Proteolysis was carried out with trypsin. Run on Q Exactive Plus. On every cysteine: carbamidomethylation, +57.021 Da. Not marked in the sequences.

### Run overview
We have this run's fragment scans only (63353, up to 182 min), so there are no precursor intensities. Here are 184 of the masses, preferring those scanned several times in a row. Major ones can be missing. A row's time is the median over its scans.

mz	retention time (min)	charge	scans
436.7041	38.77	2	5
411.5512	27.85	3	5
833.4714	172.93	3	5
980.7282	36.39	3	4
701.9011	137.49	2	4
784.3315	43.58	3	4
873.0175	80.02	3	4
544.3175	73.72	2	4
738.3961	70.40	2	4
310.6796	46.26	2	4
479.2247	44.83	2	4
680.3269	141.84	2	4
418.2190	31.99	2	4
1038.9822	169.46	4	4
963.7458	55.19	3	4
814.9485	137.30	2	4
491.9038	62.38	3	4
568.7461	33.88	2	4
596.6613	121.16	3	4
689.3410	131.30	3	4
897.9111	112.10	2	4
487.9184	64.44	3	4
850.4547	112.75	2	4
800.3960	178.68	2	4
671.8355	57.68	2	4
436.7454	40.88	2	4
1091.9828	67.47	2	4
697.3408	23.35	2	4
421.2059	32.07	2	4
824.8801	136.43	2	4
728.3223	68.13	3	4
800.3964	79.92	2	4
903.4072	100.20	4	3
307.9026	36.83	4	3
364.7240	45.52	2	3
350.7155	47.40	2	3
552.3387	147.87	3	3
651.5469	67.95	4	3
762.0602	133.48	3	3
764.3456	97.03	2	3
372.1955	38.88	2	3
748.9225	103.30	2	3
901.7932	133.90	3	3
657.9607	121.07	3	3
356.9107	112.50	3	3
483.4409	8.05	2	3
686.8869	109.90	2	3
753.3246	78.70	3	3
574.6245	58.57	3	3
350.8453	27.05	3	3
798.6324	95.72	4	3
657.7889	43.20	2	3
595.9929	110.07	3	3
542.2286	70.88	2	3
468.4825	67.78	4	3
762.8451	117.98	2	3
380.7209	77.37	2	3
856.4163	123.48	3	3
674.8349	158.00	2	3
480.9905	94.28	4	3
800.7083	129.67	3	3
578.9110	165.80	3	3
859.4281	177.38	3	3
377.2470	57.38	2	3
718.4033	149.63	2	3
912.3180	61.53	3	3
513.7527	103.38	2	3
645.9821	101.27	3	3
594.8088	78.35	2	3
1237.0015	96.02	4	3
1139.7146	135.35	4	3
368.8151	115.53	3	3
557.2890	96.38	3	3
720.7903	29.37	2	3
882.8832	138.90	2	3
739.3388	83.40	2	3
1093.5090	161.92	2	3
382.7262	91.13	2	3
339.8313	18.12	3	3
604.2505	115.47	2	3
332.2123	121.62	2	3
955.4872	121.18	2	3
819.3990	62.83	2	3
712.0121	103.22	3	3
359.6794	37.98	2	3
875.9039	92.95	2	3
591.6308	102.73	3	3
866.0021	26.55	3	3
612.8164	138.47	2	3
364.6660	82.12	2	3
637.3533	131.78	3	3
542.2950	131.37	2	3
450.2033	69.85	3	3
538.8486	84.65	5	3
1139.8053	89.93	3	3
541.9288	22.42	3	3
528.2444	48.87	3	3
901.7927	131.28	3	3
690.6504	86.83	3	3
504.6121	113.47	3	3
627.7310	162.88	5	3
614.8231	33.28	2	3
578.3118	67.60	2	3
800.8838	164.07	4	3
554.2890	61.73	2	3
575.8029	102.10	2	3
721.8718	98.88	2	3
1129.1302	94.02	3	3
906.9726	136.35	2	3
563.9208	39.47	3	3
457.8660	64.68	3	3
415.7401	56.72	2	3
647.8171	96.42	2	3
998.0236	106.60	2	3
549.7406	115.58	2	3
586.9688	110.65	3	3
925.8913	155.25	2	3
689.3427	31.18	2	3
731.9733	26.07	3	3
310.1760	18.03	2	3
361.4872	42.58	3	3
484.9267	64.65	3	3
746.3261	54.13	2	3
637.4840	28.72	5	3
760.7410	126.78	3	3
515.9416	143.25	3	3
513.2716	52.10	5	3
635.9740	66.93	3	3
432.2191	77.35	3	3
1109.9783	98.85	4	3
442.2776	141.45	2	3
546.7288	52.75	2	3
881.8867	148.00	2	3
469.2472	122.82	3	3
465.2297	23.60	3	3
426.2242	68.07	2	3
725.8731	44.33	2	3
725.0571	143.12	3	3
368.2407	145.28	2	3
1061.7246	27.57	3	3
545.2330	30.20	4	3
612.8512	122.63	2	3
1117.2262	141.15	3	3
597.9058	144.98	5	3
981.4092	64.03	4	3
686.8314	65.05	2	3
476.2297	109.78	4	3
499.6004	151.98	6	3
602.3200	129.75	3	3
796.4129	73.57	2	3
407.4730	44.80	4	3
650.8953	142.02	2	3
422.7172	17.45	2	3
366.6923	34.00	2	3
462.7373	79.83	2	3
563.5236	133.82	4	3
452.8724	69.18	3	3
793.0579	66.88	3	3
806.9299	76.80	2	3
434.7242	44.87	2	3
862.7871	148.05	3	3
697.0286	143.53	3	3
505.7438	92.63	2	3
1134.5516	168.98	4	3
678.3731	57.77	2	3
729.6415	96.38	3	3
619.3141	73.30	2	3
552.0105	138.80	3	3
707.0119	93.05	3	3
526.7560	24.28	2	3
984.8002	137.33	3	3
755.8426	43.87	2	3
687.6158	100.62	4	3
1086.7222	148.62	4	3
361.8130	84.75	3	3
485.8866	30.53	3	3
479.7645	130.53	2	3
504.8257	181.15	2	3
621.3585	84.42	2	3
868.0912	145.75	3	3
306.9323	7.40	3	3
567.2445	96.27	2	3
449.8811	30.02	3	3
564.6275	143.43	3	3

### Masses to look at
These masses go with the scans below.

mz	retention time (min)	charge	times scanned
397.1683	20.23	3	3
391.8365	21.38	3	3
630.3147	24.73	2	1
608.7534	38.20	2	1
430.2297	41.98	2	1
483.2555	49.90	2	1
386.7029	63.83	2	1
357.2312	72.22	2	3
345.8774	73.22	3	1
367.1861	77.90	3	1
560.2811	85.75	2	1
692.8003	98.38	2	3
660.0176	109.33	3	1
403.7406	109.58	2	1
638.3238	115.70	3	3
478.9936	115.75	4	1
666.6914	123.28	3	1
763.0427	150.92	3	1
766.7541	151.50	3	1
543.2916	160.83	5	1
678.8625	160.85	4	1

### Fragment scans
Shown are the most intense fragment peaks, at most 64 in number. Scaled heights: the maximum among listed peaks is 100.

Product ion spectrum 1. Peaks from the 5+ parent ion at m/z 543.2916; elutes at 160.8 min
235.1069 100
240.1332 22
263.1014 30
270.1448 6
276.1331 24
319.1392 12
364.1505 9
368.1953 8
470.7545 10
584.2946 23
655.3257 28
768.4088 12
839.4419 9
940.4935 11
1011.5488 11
Peptide candidates:
1. DFTPAAQAAFQKVVAGVATALAHKYH (0.90)
Marked peaks: 235.1069 a2 | 263.1014 b2 | 655.3257 y5 | 276.1331 int. FQ | 584.2946 y4 | 240.1332 int. PAA | 319.1392 y2 | 768.4088 y6 | 1011.5488 y9 | 940.4935 y8 | 470.7545 y8^2 | 839.4419 y7 | 364.1505 b3 | 270.1448 int. TPA

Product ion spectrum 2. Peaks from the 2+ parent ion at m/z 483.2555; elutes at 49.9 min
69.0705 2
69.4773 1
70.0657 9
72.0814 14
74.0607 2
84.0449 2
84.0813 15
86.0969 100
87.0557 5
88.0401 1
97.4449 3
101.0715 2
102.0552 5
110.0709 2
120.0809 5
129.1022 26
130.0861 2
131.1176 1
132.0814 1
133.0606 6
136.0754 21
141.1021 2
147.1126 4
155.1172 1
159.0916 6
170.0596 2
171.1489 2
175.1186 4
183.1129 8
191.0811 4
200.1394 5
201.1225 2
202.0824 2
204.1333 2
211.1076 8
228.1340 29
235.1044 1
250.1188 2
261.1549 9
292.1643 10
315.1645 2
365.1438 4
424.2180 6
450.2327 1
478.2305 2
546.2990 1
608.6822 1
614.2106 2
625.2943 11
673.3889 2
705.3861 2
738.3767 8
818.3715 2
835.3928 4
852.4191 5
Peptide candidates:
1. INLSNYKN (0.90)
Marked peaks: 86.0969 immonium L/I | 228.1340 b2 | 136.0754 immonium Y | 84.0813 immonium K-NH3 | 625.2943 y5 | 292.1643 int. YK | 261.1549 y2 | 738.3767 y6 | 183.1129 int. LS-H2O | 211.1076 b2-NH3 | 424.2180 y3 | 133.0606 y1 | 852.4191 y7 | 87.0557 immonium N | 200.1394 a2 | 835.3928 y7-NH3 | 365.1438 int. SNY | 202.0824 int. SN | 315.1645 int. NLS | 201.1225 int. LS | 478.2305 int. LSNY

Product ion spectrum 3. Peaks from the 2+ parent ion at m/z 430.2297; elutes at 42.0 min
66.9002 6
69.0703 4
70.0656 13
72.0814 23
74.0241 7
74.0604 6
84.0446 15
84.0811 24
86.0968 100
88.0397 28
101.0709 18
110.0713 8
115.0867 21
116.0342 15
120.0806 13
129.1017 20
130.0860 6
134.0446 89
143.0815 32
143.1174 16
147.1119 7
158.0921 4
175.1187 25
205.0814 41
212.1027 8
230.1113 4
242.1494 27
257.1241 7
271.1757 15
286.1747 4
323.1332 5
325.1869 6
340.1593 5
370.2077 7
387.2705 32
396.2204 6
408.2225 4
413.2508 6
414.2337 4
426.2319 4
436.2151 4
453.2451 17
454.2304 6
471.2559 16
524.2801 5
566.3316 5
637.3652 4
Peptide candidates: unassigned

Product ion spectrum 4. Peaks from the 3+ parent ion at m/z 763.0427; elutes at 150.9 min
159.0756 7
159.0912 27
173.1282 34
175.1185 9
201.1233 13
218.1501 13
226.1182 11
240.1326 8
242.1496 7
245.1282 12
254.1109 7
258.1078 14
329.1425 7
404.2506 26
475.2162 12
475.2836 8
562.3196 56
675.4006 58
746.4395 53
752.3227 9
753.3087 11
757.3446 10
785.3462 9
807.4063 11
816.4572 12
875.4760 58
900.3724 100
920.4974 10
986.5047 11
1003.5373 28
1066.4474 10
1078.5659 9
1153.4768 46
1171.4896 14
Peptide candidates:
1. FPVYDYDPSSLQEALSASVAK (0.99)
Marked peaks: 900.3724 b7 | 875.4760 y9 | 675.4006 y7 | 562.3196 y6 | 746.4395 y8 | 1153.4768 b10-H2O | 1003.5373 y10 | 404.2506 y4 | 258.1078 int. QE | 1171.4896 b10 | 201.1233 y2-NH3 | 218.1501 y2 | 475.2162 int. PVYD | 245.1282 b2 | 986.5047 y10-NH3 | 753.3087 int. PVYDYD | 1066.4474 b9-H2O | 785.3462 b6 | 475.2836 y5 | 242.1496 int. LQ | 329.1425 int. QEA | 159.0756 int. SA

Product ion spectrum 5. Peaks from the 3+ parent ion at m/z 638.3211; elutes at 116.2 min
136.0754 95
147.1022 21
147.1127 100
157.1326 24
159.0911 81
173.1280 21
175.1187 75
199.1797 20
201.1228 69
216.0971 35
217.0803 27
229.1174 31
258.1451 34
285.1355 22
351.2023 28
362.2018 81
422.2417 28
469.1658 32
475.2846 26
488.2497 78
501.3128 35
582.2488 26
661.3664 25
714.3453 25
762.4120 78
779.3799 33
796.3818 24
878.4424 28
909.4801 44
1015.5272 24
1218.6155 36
Peptide candidates:
1. IDESHITHAFTWLSQK (0.99)
Marked peaks: 147.1127 y1 | 362.2018 y3 | 159.0911 immonium W | 488.2497 int. TWLS | 762.4120 y6 | 201.1228 a2 | 909.4801 y7 | 1218.6155 y10 | 216.0971 int. SQ | 258.1451 y2-NH3 | 469.1658 int. DESH | 229.1174 b2 | 217.0803 int. ES | 582.2488 b5 | 475.2846 y4 | 661.3664 y5 | 796.3818 b7

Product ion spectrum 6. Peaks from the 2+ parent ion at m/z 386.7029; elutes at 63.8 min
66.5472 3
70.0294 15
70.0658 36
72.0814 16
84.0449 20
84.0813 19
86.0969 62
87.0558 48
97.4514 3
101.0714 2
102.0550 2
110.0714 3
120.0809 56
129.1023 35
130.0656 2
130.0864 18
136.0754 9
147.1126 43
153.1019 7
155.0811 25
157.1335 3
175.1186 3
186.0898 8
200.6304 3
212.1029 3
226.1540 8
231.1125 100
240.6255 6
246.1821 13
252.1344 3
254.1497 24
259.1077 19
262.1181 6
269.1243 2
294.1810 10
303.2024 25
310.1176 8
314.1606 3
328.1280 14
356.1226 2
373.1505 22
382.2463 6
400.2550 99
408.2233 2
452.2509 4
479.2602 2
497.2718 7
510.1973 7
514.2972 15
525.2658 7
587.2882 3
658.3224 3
Peptide candidates:
1. (-17.03)-QFNPGVK (0.99)
Marked peaks: 231.1125 a2 | 400.2550 y4 | 120.0809 immonium F | 87.0558 immonium N | 147.1126 y1 | 70.0658 immonium P | 129.1023 y1-H2O | 155.0811 int. PG | 303.2024 y3 | 254.1497 int. PGV | 373.1505 b3 | 84.0449 a1 | 84.0813 immonium K-NH3 | 259.1077 b2 | 130.0864 y1-NH3 | 72.0814 immonium V | 514.2972 y5 | 246.1821 y2 | 510.1973 b5-NH3 | 497.2718 y5-NH3 | 262.1181 int. FN | 382.2463 y4-H2O | 212.1029 int. NP | 200.6304 y4^2 | 356.1226 b3-NH3 | 269.1243 int. NPG | 101.0714 immonium Q

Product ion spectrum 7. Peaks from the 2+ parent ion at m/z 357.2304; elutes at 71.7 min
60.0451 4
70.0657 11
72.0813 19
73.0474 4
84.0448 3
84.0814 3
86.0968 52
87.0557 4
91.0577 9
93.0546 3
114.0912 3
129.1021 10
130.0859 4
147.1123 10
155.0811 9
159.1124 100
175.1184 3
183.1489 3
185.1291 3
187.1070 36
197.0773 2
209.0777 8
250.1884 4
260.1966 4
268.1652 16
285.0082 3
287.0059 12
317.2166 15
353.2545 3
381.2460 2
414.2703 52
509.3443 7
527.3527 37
Peptide candidates:
1. SVLPGLK (0.98)
Marked peaks: 159.1124 a2 | 414.2703 y4 | 86.0968 immonium L/I | 527.3527 y5 | 187.1070 b2 | 72.0813 immonium V | 268.1652 int. LPG | 317.2166 y3 | 70.0657 immonium P | 147.1123 y1 | 129.1021 y1-H2O | 155.0811 int. PG | 260.1966 y2 | 130.0859 y1-NH3 | 60.0451 a1 | 84.0814 immonium K-NH3 | 381.2460 int. LPGL

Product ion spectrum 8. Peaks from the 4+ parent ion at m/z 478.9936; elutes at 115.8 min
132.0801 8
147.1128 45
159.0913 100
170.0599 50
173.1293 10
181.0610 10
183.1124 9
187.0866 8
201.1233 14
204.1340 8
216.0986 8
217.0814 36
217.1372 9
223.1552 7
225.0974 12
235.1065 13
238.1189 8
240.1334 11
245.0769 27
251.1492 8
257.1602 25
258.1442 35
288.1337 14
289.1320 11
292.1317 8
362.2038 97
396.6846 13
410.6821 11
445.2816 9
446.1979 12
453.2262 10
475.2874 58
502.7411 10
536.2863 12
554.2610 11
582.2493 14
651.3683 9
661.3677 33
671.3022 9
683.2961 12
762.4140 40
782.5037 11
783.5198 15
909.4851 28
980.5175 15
The same neutral mass as scan 5, in a different charge state and at about the same time. Recurring here: that scan's b5, y1, y3, y4, y5, y6 and y7.
Peptide candidates:
1. IDESHITHAFTWLSQK (0.99)
Marked peaks: 159.0913 immonium W | 362.2038 y3 | 475.2874 y4 | 147.1128 y1 | 762.4140 y6 | 217.0814 int. ES | 258.1442 y2-NH3 | 661.3677 y5 | 909.4851 y7 | 245.0769 int. DE | 257.1602 y2-H2O | 980.5175 y8 | 201.1233 a2 | 288.1337 int. TW | 582.2493 b5 | 225.0974 int. SH | 554.2610 a5 | 502.7411 b9^2 | 216.0986 int. SQ | 251.1492 int. HI | 223.1552 int. HI-CO

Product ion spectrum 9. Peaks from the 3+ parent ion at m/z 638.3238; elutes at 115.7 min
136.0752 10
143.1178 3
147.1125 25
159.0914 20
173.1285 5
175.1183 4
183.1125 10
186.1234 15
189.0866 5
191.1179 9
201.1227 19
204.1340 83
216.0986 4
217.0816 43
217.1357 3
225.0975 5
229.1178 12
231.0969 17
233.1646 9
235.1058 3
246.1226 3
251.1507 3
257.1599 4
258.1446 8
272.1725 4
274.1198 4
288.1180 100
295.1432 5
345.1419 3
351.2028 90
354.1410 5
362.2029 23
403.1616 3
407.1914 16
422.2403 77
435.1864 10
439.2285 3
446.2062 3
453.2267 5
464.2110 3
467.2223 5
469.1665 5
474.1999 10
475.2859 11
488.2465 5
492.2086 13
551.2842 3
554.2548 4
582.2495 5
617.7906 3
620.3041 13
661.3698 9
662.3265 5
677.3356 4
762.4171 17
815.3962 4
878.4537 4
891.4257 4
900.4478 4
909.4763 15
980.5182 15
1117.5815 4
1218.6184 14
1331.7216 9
Same neutral mass as scan 8, at another charge and at about the same time. The peaks in common include that scan's b5, y1, y3, y4, y5, y6, y7 and y8.
Peptide candidates:
1. IDESHITHAFTWLSQK (0.99)
Marked peaks: 147.1125 y1 | 362.2029 y3 | 159.0914 immonium W | 201.1227 a2 | 762.4171 y6 | 980.5182 y8 | 909.4763 y7 | 1218.6184 y10 | 229.1178 b2 | 475.2859 y4 | 661.3698 y5 | 1331.7216 y11 | 258.1446 y2-NH3 | 469.1665 int. DESH | 354.1410 int. ESH | 488.2465 int. TWLS | 467.2223 b8^2 | 582.2495 b5 | 1117.5815 y9 | 900.4478 y15^2 | 554.2548 a5 | 677.3356 b6-H2O | 257.1599 y2-H2O | 891.4257 y15-H2O^2 | 617.7906 b11-H2O^2 | 439.2285 int. SHIT

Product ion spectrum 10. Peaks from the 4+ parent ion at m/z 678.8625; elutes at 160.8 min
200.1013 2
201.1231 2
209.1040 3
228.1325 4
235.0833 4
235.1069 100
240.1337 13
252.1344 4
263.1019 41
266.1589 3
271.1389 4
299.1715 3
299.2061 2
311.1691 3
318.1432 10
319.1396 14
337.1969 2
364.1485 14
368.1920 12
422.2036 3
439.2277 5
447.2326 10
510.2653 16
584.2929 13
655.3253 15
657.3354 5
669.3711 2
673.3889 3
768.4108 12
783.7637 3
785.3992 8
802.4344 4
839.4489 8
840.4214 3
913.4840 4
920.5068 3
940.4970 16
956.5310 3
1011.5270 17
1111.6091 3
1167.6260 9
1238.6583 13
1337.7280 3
The same neutral mass as scan 1, at another charge and at about the same time. Recurring here: scan 1's b3, y2, y4, y5, y6, y7, y8 and y9.
Peptide candidates:
1. DFTPAAQAAFQKVVAGVATALAHKYH (0.99)
Marked peaks: 235.1069 a2 | 263.1019 b2 | 1011.5270 y9 | 510.2653 int. PAAQAA | 940.4970 y8 | 655.3253 y5 | 319.1396 y2 | 364.1485 b3 | 1238.6583 y12 | 240.1337 int. PAA | 584.2929 y4 | 768.4108 y6 | 368.1920 int. PAAQ | 447.2326 y3 | 1167.6260 y11 | 839.4489 y7 | 439.2277 int. PAAQA | 228.1325 int. VAG | 271.1389 int. AAQ | 1337.7280 y13 | 266.1589 int. HK | 209.1040 int. AH | 299.1715 int. AGVA | 783.7637 y23^3 | 920.5068 y17^2 | 669.3711 y13^2 | 337.1969 int. AHK | 200.1013 int. AQ

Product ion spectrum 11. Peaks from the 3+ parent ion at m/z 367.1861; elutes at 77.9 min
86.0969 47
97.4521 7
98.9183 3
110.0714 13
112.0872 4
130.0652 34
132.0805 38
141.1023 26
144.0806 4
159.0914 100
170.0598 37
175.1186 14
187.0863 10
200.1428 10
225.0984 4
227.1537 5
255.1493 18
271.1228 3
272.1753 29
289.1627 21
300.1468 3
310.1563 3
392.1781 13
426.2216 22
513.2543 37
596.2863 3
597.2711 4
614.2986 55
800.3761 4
Peptide candidates:
1. WLWTSHNR (0.99)
Marked peaks: 159.0914 immonium W | 614.2986 y5 | 86.0969 immonium L/I | 513.2543 y4 | 272.1753 a2 | 426.2216 y3 | 289.1627 y2 | 175.1186 y1 | 392.1781 y6-NH3^2 | 110.0714 immonium H | 800.3761 y6 | 225.0984 int. SH | 112.0872 immonium R-NH3 | 597.2711 y5-NH3 | 596.2863 y5-H2O

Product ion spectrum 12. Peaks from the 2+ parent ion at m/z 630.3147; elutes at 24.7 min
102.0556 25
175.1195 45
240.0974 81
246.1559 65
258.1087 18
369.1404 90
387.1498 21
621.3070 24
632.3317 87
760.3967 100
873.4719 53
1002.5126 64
Peptide candidates:
1. EQELQKEEAR (0.99)
Marked peaks: 760.3967 y6 | 369.1404 b3-H2O | 632.3317 y5 | 240.0974 b2-H2O | 246.1559 y2 | 1002.5126 y8 | 873.4719 y7 | 175.1195 y1 | 102.0556 a1 | 621.3070 precursor-H2O^2 | 387.1498 b3 | 258.1087 b2

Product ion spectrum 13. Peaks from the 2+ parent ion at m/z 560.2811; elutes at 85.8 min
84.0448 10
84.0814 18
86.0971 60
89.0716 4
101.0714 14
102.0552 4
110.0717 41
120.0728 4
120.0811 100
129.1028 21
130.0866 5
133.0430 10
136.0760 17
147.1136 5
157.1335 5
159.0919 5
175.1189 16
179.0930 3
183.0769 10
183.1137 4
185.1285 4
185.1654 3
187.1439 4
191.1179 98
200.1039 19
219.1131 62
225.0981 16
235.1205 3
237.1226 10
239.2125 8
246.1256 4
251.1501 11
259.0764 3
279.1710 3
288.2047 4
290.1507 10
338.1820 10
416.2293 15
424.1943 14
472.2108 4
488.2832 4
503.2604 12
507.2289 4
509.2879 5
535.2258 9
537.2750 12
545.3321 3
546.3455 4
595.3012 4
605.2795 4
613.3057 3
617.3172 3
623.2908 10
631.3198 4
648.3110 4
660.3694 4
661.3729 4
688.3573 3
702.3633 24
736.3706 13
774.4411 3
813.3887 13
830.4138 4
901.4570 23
Peptide candidates:
1. AFAQAQSHIF (0.99)
Marked peaks: 120.0811 immonium F | 191.1179 a2 | 219.1131 b2 | 86.0971 immonium L/I | 110.0717 immonium H | 702.3633 y6 | 901.4570 y8 | 200.1039 int. AQ | 225.0981 int. SH | 416.2293 y3 | 101.0714 immonium Q | 424.1943 int. AQSH | 813.3887 y7-NH3 | 503.2604 y4 | 251.1501 int. HI | 84.0448 immonium Q-NH3 | 338.1820 int. SHI | 290.1507 b3 | 830.4138 y7 | 631.3198 y5 | 279.1710 y2 | 613.3057 y5-H2O

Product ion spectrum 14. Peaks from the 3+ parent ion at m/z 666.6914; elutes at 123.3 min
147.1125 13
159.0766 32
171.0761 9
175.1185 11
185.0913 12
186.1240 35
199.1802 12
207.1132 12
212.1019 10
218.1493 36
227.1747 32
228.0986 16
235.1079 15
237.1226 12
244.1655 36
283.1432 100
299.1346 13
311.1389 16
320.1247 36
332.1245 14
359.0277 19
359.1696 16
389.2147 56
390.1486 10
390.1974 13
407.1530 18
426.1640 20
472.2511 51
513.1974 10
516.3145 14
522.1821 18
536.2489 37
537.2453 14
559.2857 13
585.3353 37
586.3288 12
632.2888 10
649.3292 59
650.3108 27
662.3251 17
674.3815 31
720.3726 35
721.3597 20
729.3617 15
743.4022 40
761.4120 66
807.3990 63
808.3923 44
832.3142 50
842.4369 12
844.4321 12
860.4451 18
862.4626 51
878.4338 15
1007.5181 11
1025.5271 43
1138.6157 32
Peptide candidates:
1. SPNFISTIIYTSGTSGKPK (0.99)
Marked peaks: 761.4120 y8 | 862.4626 y9 | 472.2511 int. PNFI | 1025.5271 y10 | 743.4022 y8-H2O | 244.1655 y2 | 1138.6157 y11 | 674.3815 y7 | 860.4451 b8 | 359.1696 int. PNF | 729.3617 b7-H2O | 516.3145 y5 | 299.1346 b3 | 559.2857 b5 | 147.1125 y1 | 185.0913 b2 | 842.4369 b8-H2O | 1007.5181 y10-H2O
Likely co-fragmented peptide: YFDSFGDLSSASAIM(+15.99)GNAK [z=3] - 218.1493 y2 | 311.1389 b2 | 389.2147 y4 | 426.1640 b3 | 513.1974 b4 | 536.2489 y5 | 649.3292 y6 | 720.3726 y7 | 807.3990 y8 | 832.3142 b7 | 878.4338 y9

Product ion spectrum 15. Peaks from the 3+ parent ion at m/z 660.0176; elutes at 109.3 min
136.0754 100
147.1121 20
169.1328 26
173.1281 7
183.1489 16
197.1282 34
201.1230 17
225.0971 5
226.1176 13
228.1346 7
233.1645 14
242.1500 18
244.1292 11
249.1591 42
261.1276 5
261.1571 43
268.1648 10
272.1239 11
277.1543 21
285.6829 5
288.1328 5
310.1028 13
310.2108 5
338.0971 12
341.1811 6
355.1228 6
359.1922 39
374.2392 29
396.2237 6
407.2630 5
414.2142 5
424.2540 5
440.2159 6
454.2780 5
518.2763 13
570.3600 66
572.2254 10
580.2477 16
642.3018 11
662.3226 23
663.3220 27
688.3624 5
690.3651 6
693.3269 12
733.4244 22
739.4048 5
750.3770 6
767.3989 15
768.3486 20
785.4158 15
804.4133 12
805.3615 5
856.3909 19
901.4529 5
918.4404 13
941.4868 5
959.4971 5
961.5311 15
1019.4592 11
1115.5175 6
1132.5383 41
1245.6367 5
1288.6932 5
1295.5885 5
Peptide candidates:
1. IYYIHNNVDIYPVINK (0.99)
Marked peaks: 136.0754 immonium Y | 570.3600 y5 | 261.1571 y2 | 249.1591 a2 | 1132.5383 b9 | 197.1282 int. PV | 374.2392 y3 | 169.1328 int. PV-CO | 733.4244 y6 | 277.1543 b2 | 147.1121 y1 | 961.5311 y8 | 918.4404 b7 | 804.4133 b6 | 244.1292 y2-NH3 | 228.1346 int. IN | 690.3651 b5 | 440.2159 b3 | 1115.5175 b9-NH3 | 424.2540 int. PVIN | 414.2142 int. YIH | 1245.6367 b10 | 310.2108 int. PVI | 1288.6932 y11 | 285.6829 y5^2

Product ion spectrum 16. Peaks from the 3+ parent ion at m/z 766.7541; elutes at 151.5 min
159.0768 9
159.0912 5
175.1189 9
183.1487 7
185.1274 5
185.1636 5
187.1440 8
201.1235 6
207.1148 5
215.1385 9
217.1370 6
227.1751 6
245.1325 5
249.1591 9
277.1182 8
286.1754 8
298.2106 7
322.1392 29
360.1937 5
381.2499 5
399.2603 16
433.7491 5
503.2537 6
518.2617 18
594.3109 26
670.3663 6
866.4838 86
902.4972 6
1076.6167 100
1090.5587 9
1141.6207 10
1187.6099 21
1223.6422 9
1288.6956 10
Peptide candidates:
1. SAYITIALLEM(+15.99)PLPVTHSAVR (0.90)
Marked peaks: 1076.6167 y10 | 866.4838 y8 | 322.1392 b3 | 518.2617 b5-H2O | 399.2603 int. ITIA | 1288.6956 y12-CH4SO | 175.1189 y1 | 215.1385 int. IT | 159.0768 b2 | 1223.6422 y11 | 286.1754 int. TIA | 187.1440 int. IT-CO | 298.2106 int. IAL | 227.1751 int. LL | 503.2537 int. LLEM(+15.99) | 201.1235 int. VT | 670.3663 y6 | 433.7491 y8^2 | 185.1274 int. IA

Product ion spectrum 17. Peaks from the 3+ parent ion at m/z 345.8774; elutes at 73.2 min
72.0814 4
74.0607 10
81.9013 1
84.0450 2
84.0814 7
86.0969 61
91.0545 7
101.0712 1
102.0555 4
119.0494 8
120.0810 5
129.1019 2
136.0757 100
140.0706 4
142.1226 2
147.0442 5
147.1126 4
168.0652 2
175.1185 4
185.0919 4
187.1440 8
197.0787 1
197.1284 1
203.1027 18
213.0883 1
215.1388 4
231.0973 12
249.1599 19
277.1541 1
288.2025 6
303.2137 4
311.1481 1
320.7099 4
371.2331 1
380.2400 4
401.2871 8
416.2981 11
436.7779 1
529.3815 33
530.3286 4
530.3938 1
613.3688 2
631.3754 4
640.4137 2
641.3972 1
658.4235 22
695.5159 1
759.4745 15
Peptide candidates:
1. YITELLRK (0.99)
Marked peaks: 136.0757 immonium Y | 86.0969 immonium L/I | 529.3815 y4 | 658.4235 y5 | 249.1599 a2 | 203.1027 int. TE-CO | 759.4745 y6 | 231.0973 int. TE | 416.2981 y3 | 74.0607 y1^2 | 187.1440 int. IT-CO | 84.0814 immonium K-NH3 | 320.7099 y5-H2O^2 | 303.2137 y2 | 215.1388 int. IT | 102.0555 immonium E | 147.1126 y1 | 380.2400 y6^2 | 129.1019 y1-H2O | 84.0450 immonium E-H2O | 640.4137 y5-H2O | 197.1284 int. IT-H2O | 277.1541 b2 | 371.2331 y6-H2O^2 | 213.0883 int. TE-H2O | 641.3972 y5-NH3 | 436.7779 y7^2

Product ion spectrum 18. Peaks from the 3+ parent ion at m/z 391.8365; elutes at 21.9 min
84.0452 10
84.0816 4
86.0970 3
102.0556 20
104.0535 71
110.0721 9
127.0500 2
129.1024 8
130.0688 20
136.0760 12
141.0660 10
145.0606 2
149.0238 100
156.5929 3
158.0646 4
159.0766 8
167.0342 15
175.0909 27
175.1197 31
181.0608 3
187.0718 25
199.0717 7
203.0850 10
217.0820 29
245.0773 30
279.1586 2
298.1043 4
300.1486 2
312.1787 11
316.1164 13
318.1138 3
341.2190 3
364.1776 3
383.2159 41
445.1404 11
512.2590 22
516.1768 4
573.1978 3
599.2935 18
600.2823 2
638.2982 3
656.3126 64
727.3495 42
Peptide candidates:
1. MADEAGSEAHR (0.99)
Marked peaks: 104.0535 immonium M | 656.3126 y6 | 727.3495 y7 | 383.2159 y3 | 175.1197 y1 | 245.0773 int. DE | 217.0820 int. SE | 175.0909 a2 | 187.0718 int. AD | 512.2590 y4 | 102.0556 immonium E | 599.2935 y5 | 316.1164 int. ADE | 312.1787 y2 | 84.0452 immonium E-H2O | 203.0850 b2 | 110.0721 immonium H | 159.0766 int. AD-CO | 199.0717 int. SE-H2O | 298.1043 int. ADE-H2O | 156.5929 y2^2 | 638.2982 y6-H2O | 364.1776 y7^2 | 318.1138 b3 | 145.0606 int. GS | 127.0500 int. GS-H2O | 300.1486 y5^2

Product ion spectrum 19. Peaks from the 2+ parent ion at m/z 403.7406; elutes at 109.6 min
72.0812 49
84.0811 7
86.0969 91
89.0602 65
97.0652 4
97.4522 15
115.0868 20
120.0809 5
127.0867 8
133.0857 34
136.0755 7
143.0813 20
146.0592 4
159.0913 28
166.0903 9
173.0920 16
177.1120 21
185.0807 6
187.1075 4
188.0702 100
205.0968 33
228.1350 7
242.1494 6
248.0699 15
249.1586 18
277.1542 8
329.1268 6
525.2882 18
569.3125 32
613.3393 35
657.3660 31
Peptide candidates: not identified

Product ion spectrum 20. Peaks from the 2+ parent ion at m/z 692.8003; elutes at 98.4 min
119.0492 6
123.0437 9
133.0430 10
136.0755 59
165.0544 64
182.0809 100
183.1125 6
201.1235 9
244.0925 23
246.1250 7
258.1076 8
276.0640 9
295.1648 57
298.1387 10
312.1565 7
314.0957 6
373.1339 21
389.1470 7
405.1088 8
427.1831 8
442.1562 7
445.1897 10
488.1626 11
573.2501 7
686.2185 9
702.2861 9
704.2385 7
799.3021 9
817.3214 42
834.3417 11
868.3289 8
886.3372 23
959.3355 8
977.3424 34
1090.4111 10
Peptide candidates:
1. LSEDQEDCILY (0.99)
Marked peaks: 182.0809 y1 | 136.0755 immonium Y | 295.1648 y2 | 817.3214 b7 | 977.3424 b8 | 244.0925 int. DQ | 373.1339 int. EDQ | 488.1626 int. DQED | 445.1897 b4 | 133.0430 immonium C(cam) | 799.3021 b7-H2O | 201.1235 b2 | 702.2861 b6 | 276.0640 int. DC | 959.3355 b8-H2O | 405.1088 int. EDC | 258.1076 int. QE | 427.1831 b4-H2O | 573.2501 b5 | 389.1470 int. DCI | 312.1565 b3-H2O | 183.1125 b2-H2O

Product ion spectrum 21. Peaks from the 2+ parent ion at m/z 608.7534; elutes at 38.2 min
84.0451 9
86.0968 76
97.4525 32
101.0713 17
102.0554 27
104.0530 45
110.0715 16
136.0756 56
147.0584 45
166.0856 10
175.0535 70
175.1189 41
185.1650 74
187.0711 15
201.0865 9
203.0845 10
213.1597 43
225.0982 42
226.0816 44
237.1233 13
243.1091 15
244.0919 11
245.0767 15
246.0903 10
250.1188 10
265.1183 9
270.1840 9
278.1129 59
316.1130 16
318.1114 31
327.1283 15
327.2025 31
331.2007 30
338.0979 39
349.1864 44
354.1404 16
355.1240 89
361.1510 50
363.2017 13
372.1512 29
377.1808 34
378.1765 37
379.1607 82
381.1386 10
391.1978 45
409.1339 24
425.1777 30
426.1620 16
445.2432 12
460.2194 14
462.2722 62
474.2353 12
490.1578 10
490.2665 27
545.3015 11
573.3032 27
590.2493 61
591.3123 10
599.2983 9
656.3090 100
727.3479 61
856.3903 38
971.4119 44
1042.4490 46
Relative to scan 18, this peptide measures about 43.00 Da heavier. Shared peaks include scan 18's y1, y6 and y7. Moved by the same mass: scan 18's b2 to 246.0903.
Peptide candidates:
1. (+43.01)-MADEAGSEAHR (0.90)
Marked peaks: 656.3090 y6 | 175.0535 b1 | 727.3479 y7 | 1042.4490 y10 | 147.0584 a1 | 104.0530 immonium M | 971.4119 y9 | 175.1189 y1 | 856.3903 y8 | 425.1777 int. SEAH | 102.0554 immonium E | 316.1130 int. ADE | 110.0715 immonium H | 246.0903 b2 | 490.1578 b4 | 84.0451 immonium E-H2O

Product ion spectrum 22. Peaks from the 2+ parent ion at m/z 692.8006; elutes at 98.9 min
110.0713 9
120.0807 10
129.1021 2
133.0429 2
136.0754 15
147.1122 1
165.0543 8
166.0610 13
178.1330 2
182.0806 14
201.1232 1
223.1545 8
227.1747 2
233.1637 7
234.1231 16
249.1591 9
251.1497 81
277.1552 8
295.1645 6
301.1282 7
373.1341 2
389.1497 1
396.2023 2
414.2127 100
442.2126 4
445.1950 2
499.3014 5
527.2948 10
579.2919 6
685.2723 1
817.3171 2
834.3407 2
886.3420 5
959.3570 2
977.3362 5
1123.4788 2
The same precursor as scan 20. Recurring here: scan 20's b2, b4, b7, b8, y1 and y2.
Peptide candidates:
1. LSEDQEDCILY (0.90)
Marked peaks: 136.0754 immonium Y | 182.0806 y1 | 277.1552 y2-H2O | 295.1645 y2 | 977.3362 b8 | 817.3171 b7 | 445.1950 b4 | 133.0429 immonium C(cam) | 685.2723 b6-NH3 | 201.1232 b2

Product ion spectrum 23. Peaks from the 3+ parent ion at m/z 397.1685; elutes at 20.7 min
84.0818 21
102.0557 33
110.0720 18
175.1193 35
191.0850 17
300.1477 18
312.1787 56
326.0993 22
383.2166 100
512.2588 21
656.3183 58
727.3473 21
Compared with scan 18, this peptide measures about 16.00 Da heavier. The peaks in common include scan 18's y1, y2, y3, y4, y5^2, y6 and y7.
Peptide candidates:
1. M(+15.99)ADEAGSEAHR (0.99)
Marked peaks: 383.2166 y3 | 656.3183 y6 | 312.1787 y2 | 175.1193 y1 | 102.0557 immonium E | 727.3473 y7 | 512.2588 y4 | 300.1477 y5^2 | 110.0720 immonium H | 191.0850 a2

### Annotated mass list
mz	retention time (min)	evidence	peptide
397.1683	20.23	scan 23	M(+15.99)ADEAGSEAHR
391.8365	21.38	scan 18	MADEAGSEAHR
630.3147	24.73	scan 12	EQELQKEEAR
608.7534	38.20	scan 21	(+43.01)-MADEAGSEAHR
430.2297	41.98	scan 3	unknown
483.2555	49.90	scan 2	INLSNYKN
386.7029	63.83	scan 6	(-17.03)-QFNPGVK
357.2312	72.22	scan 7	SVLPGLK
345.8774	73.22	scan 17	YITELLRK
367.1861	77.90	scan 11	WLWTSHNR
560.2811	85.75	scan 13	AFAQAQSHIF
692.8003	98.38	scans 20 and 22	LSEDQEDCILY
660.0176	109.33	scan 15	IYYIHNNVDIYPVINK
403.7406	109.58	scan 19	unknown
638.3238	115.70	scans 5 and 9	IDESHITHAFTWLSQK
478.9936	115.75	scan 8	IDESHITHAFTWLSQK
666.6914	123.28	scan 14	SPNFISTIIYTSGTSGKPK
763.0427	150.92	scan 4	FPVYDYDPSSLQEALSASVAK
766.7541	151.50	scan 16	SAYITIALLEM(+15.99)PLPVTHSAVR
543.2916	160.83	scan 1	DFTPAAQAAFQKVVAGVATALAHKYH
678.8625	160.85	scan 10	DFTPAAQAAFQKVVAGVATALAHKYH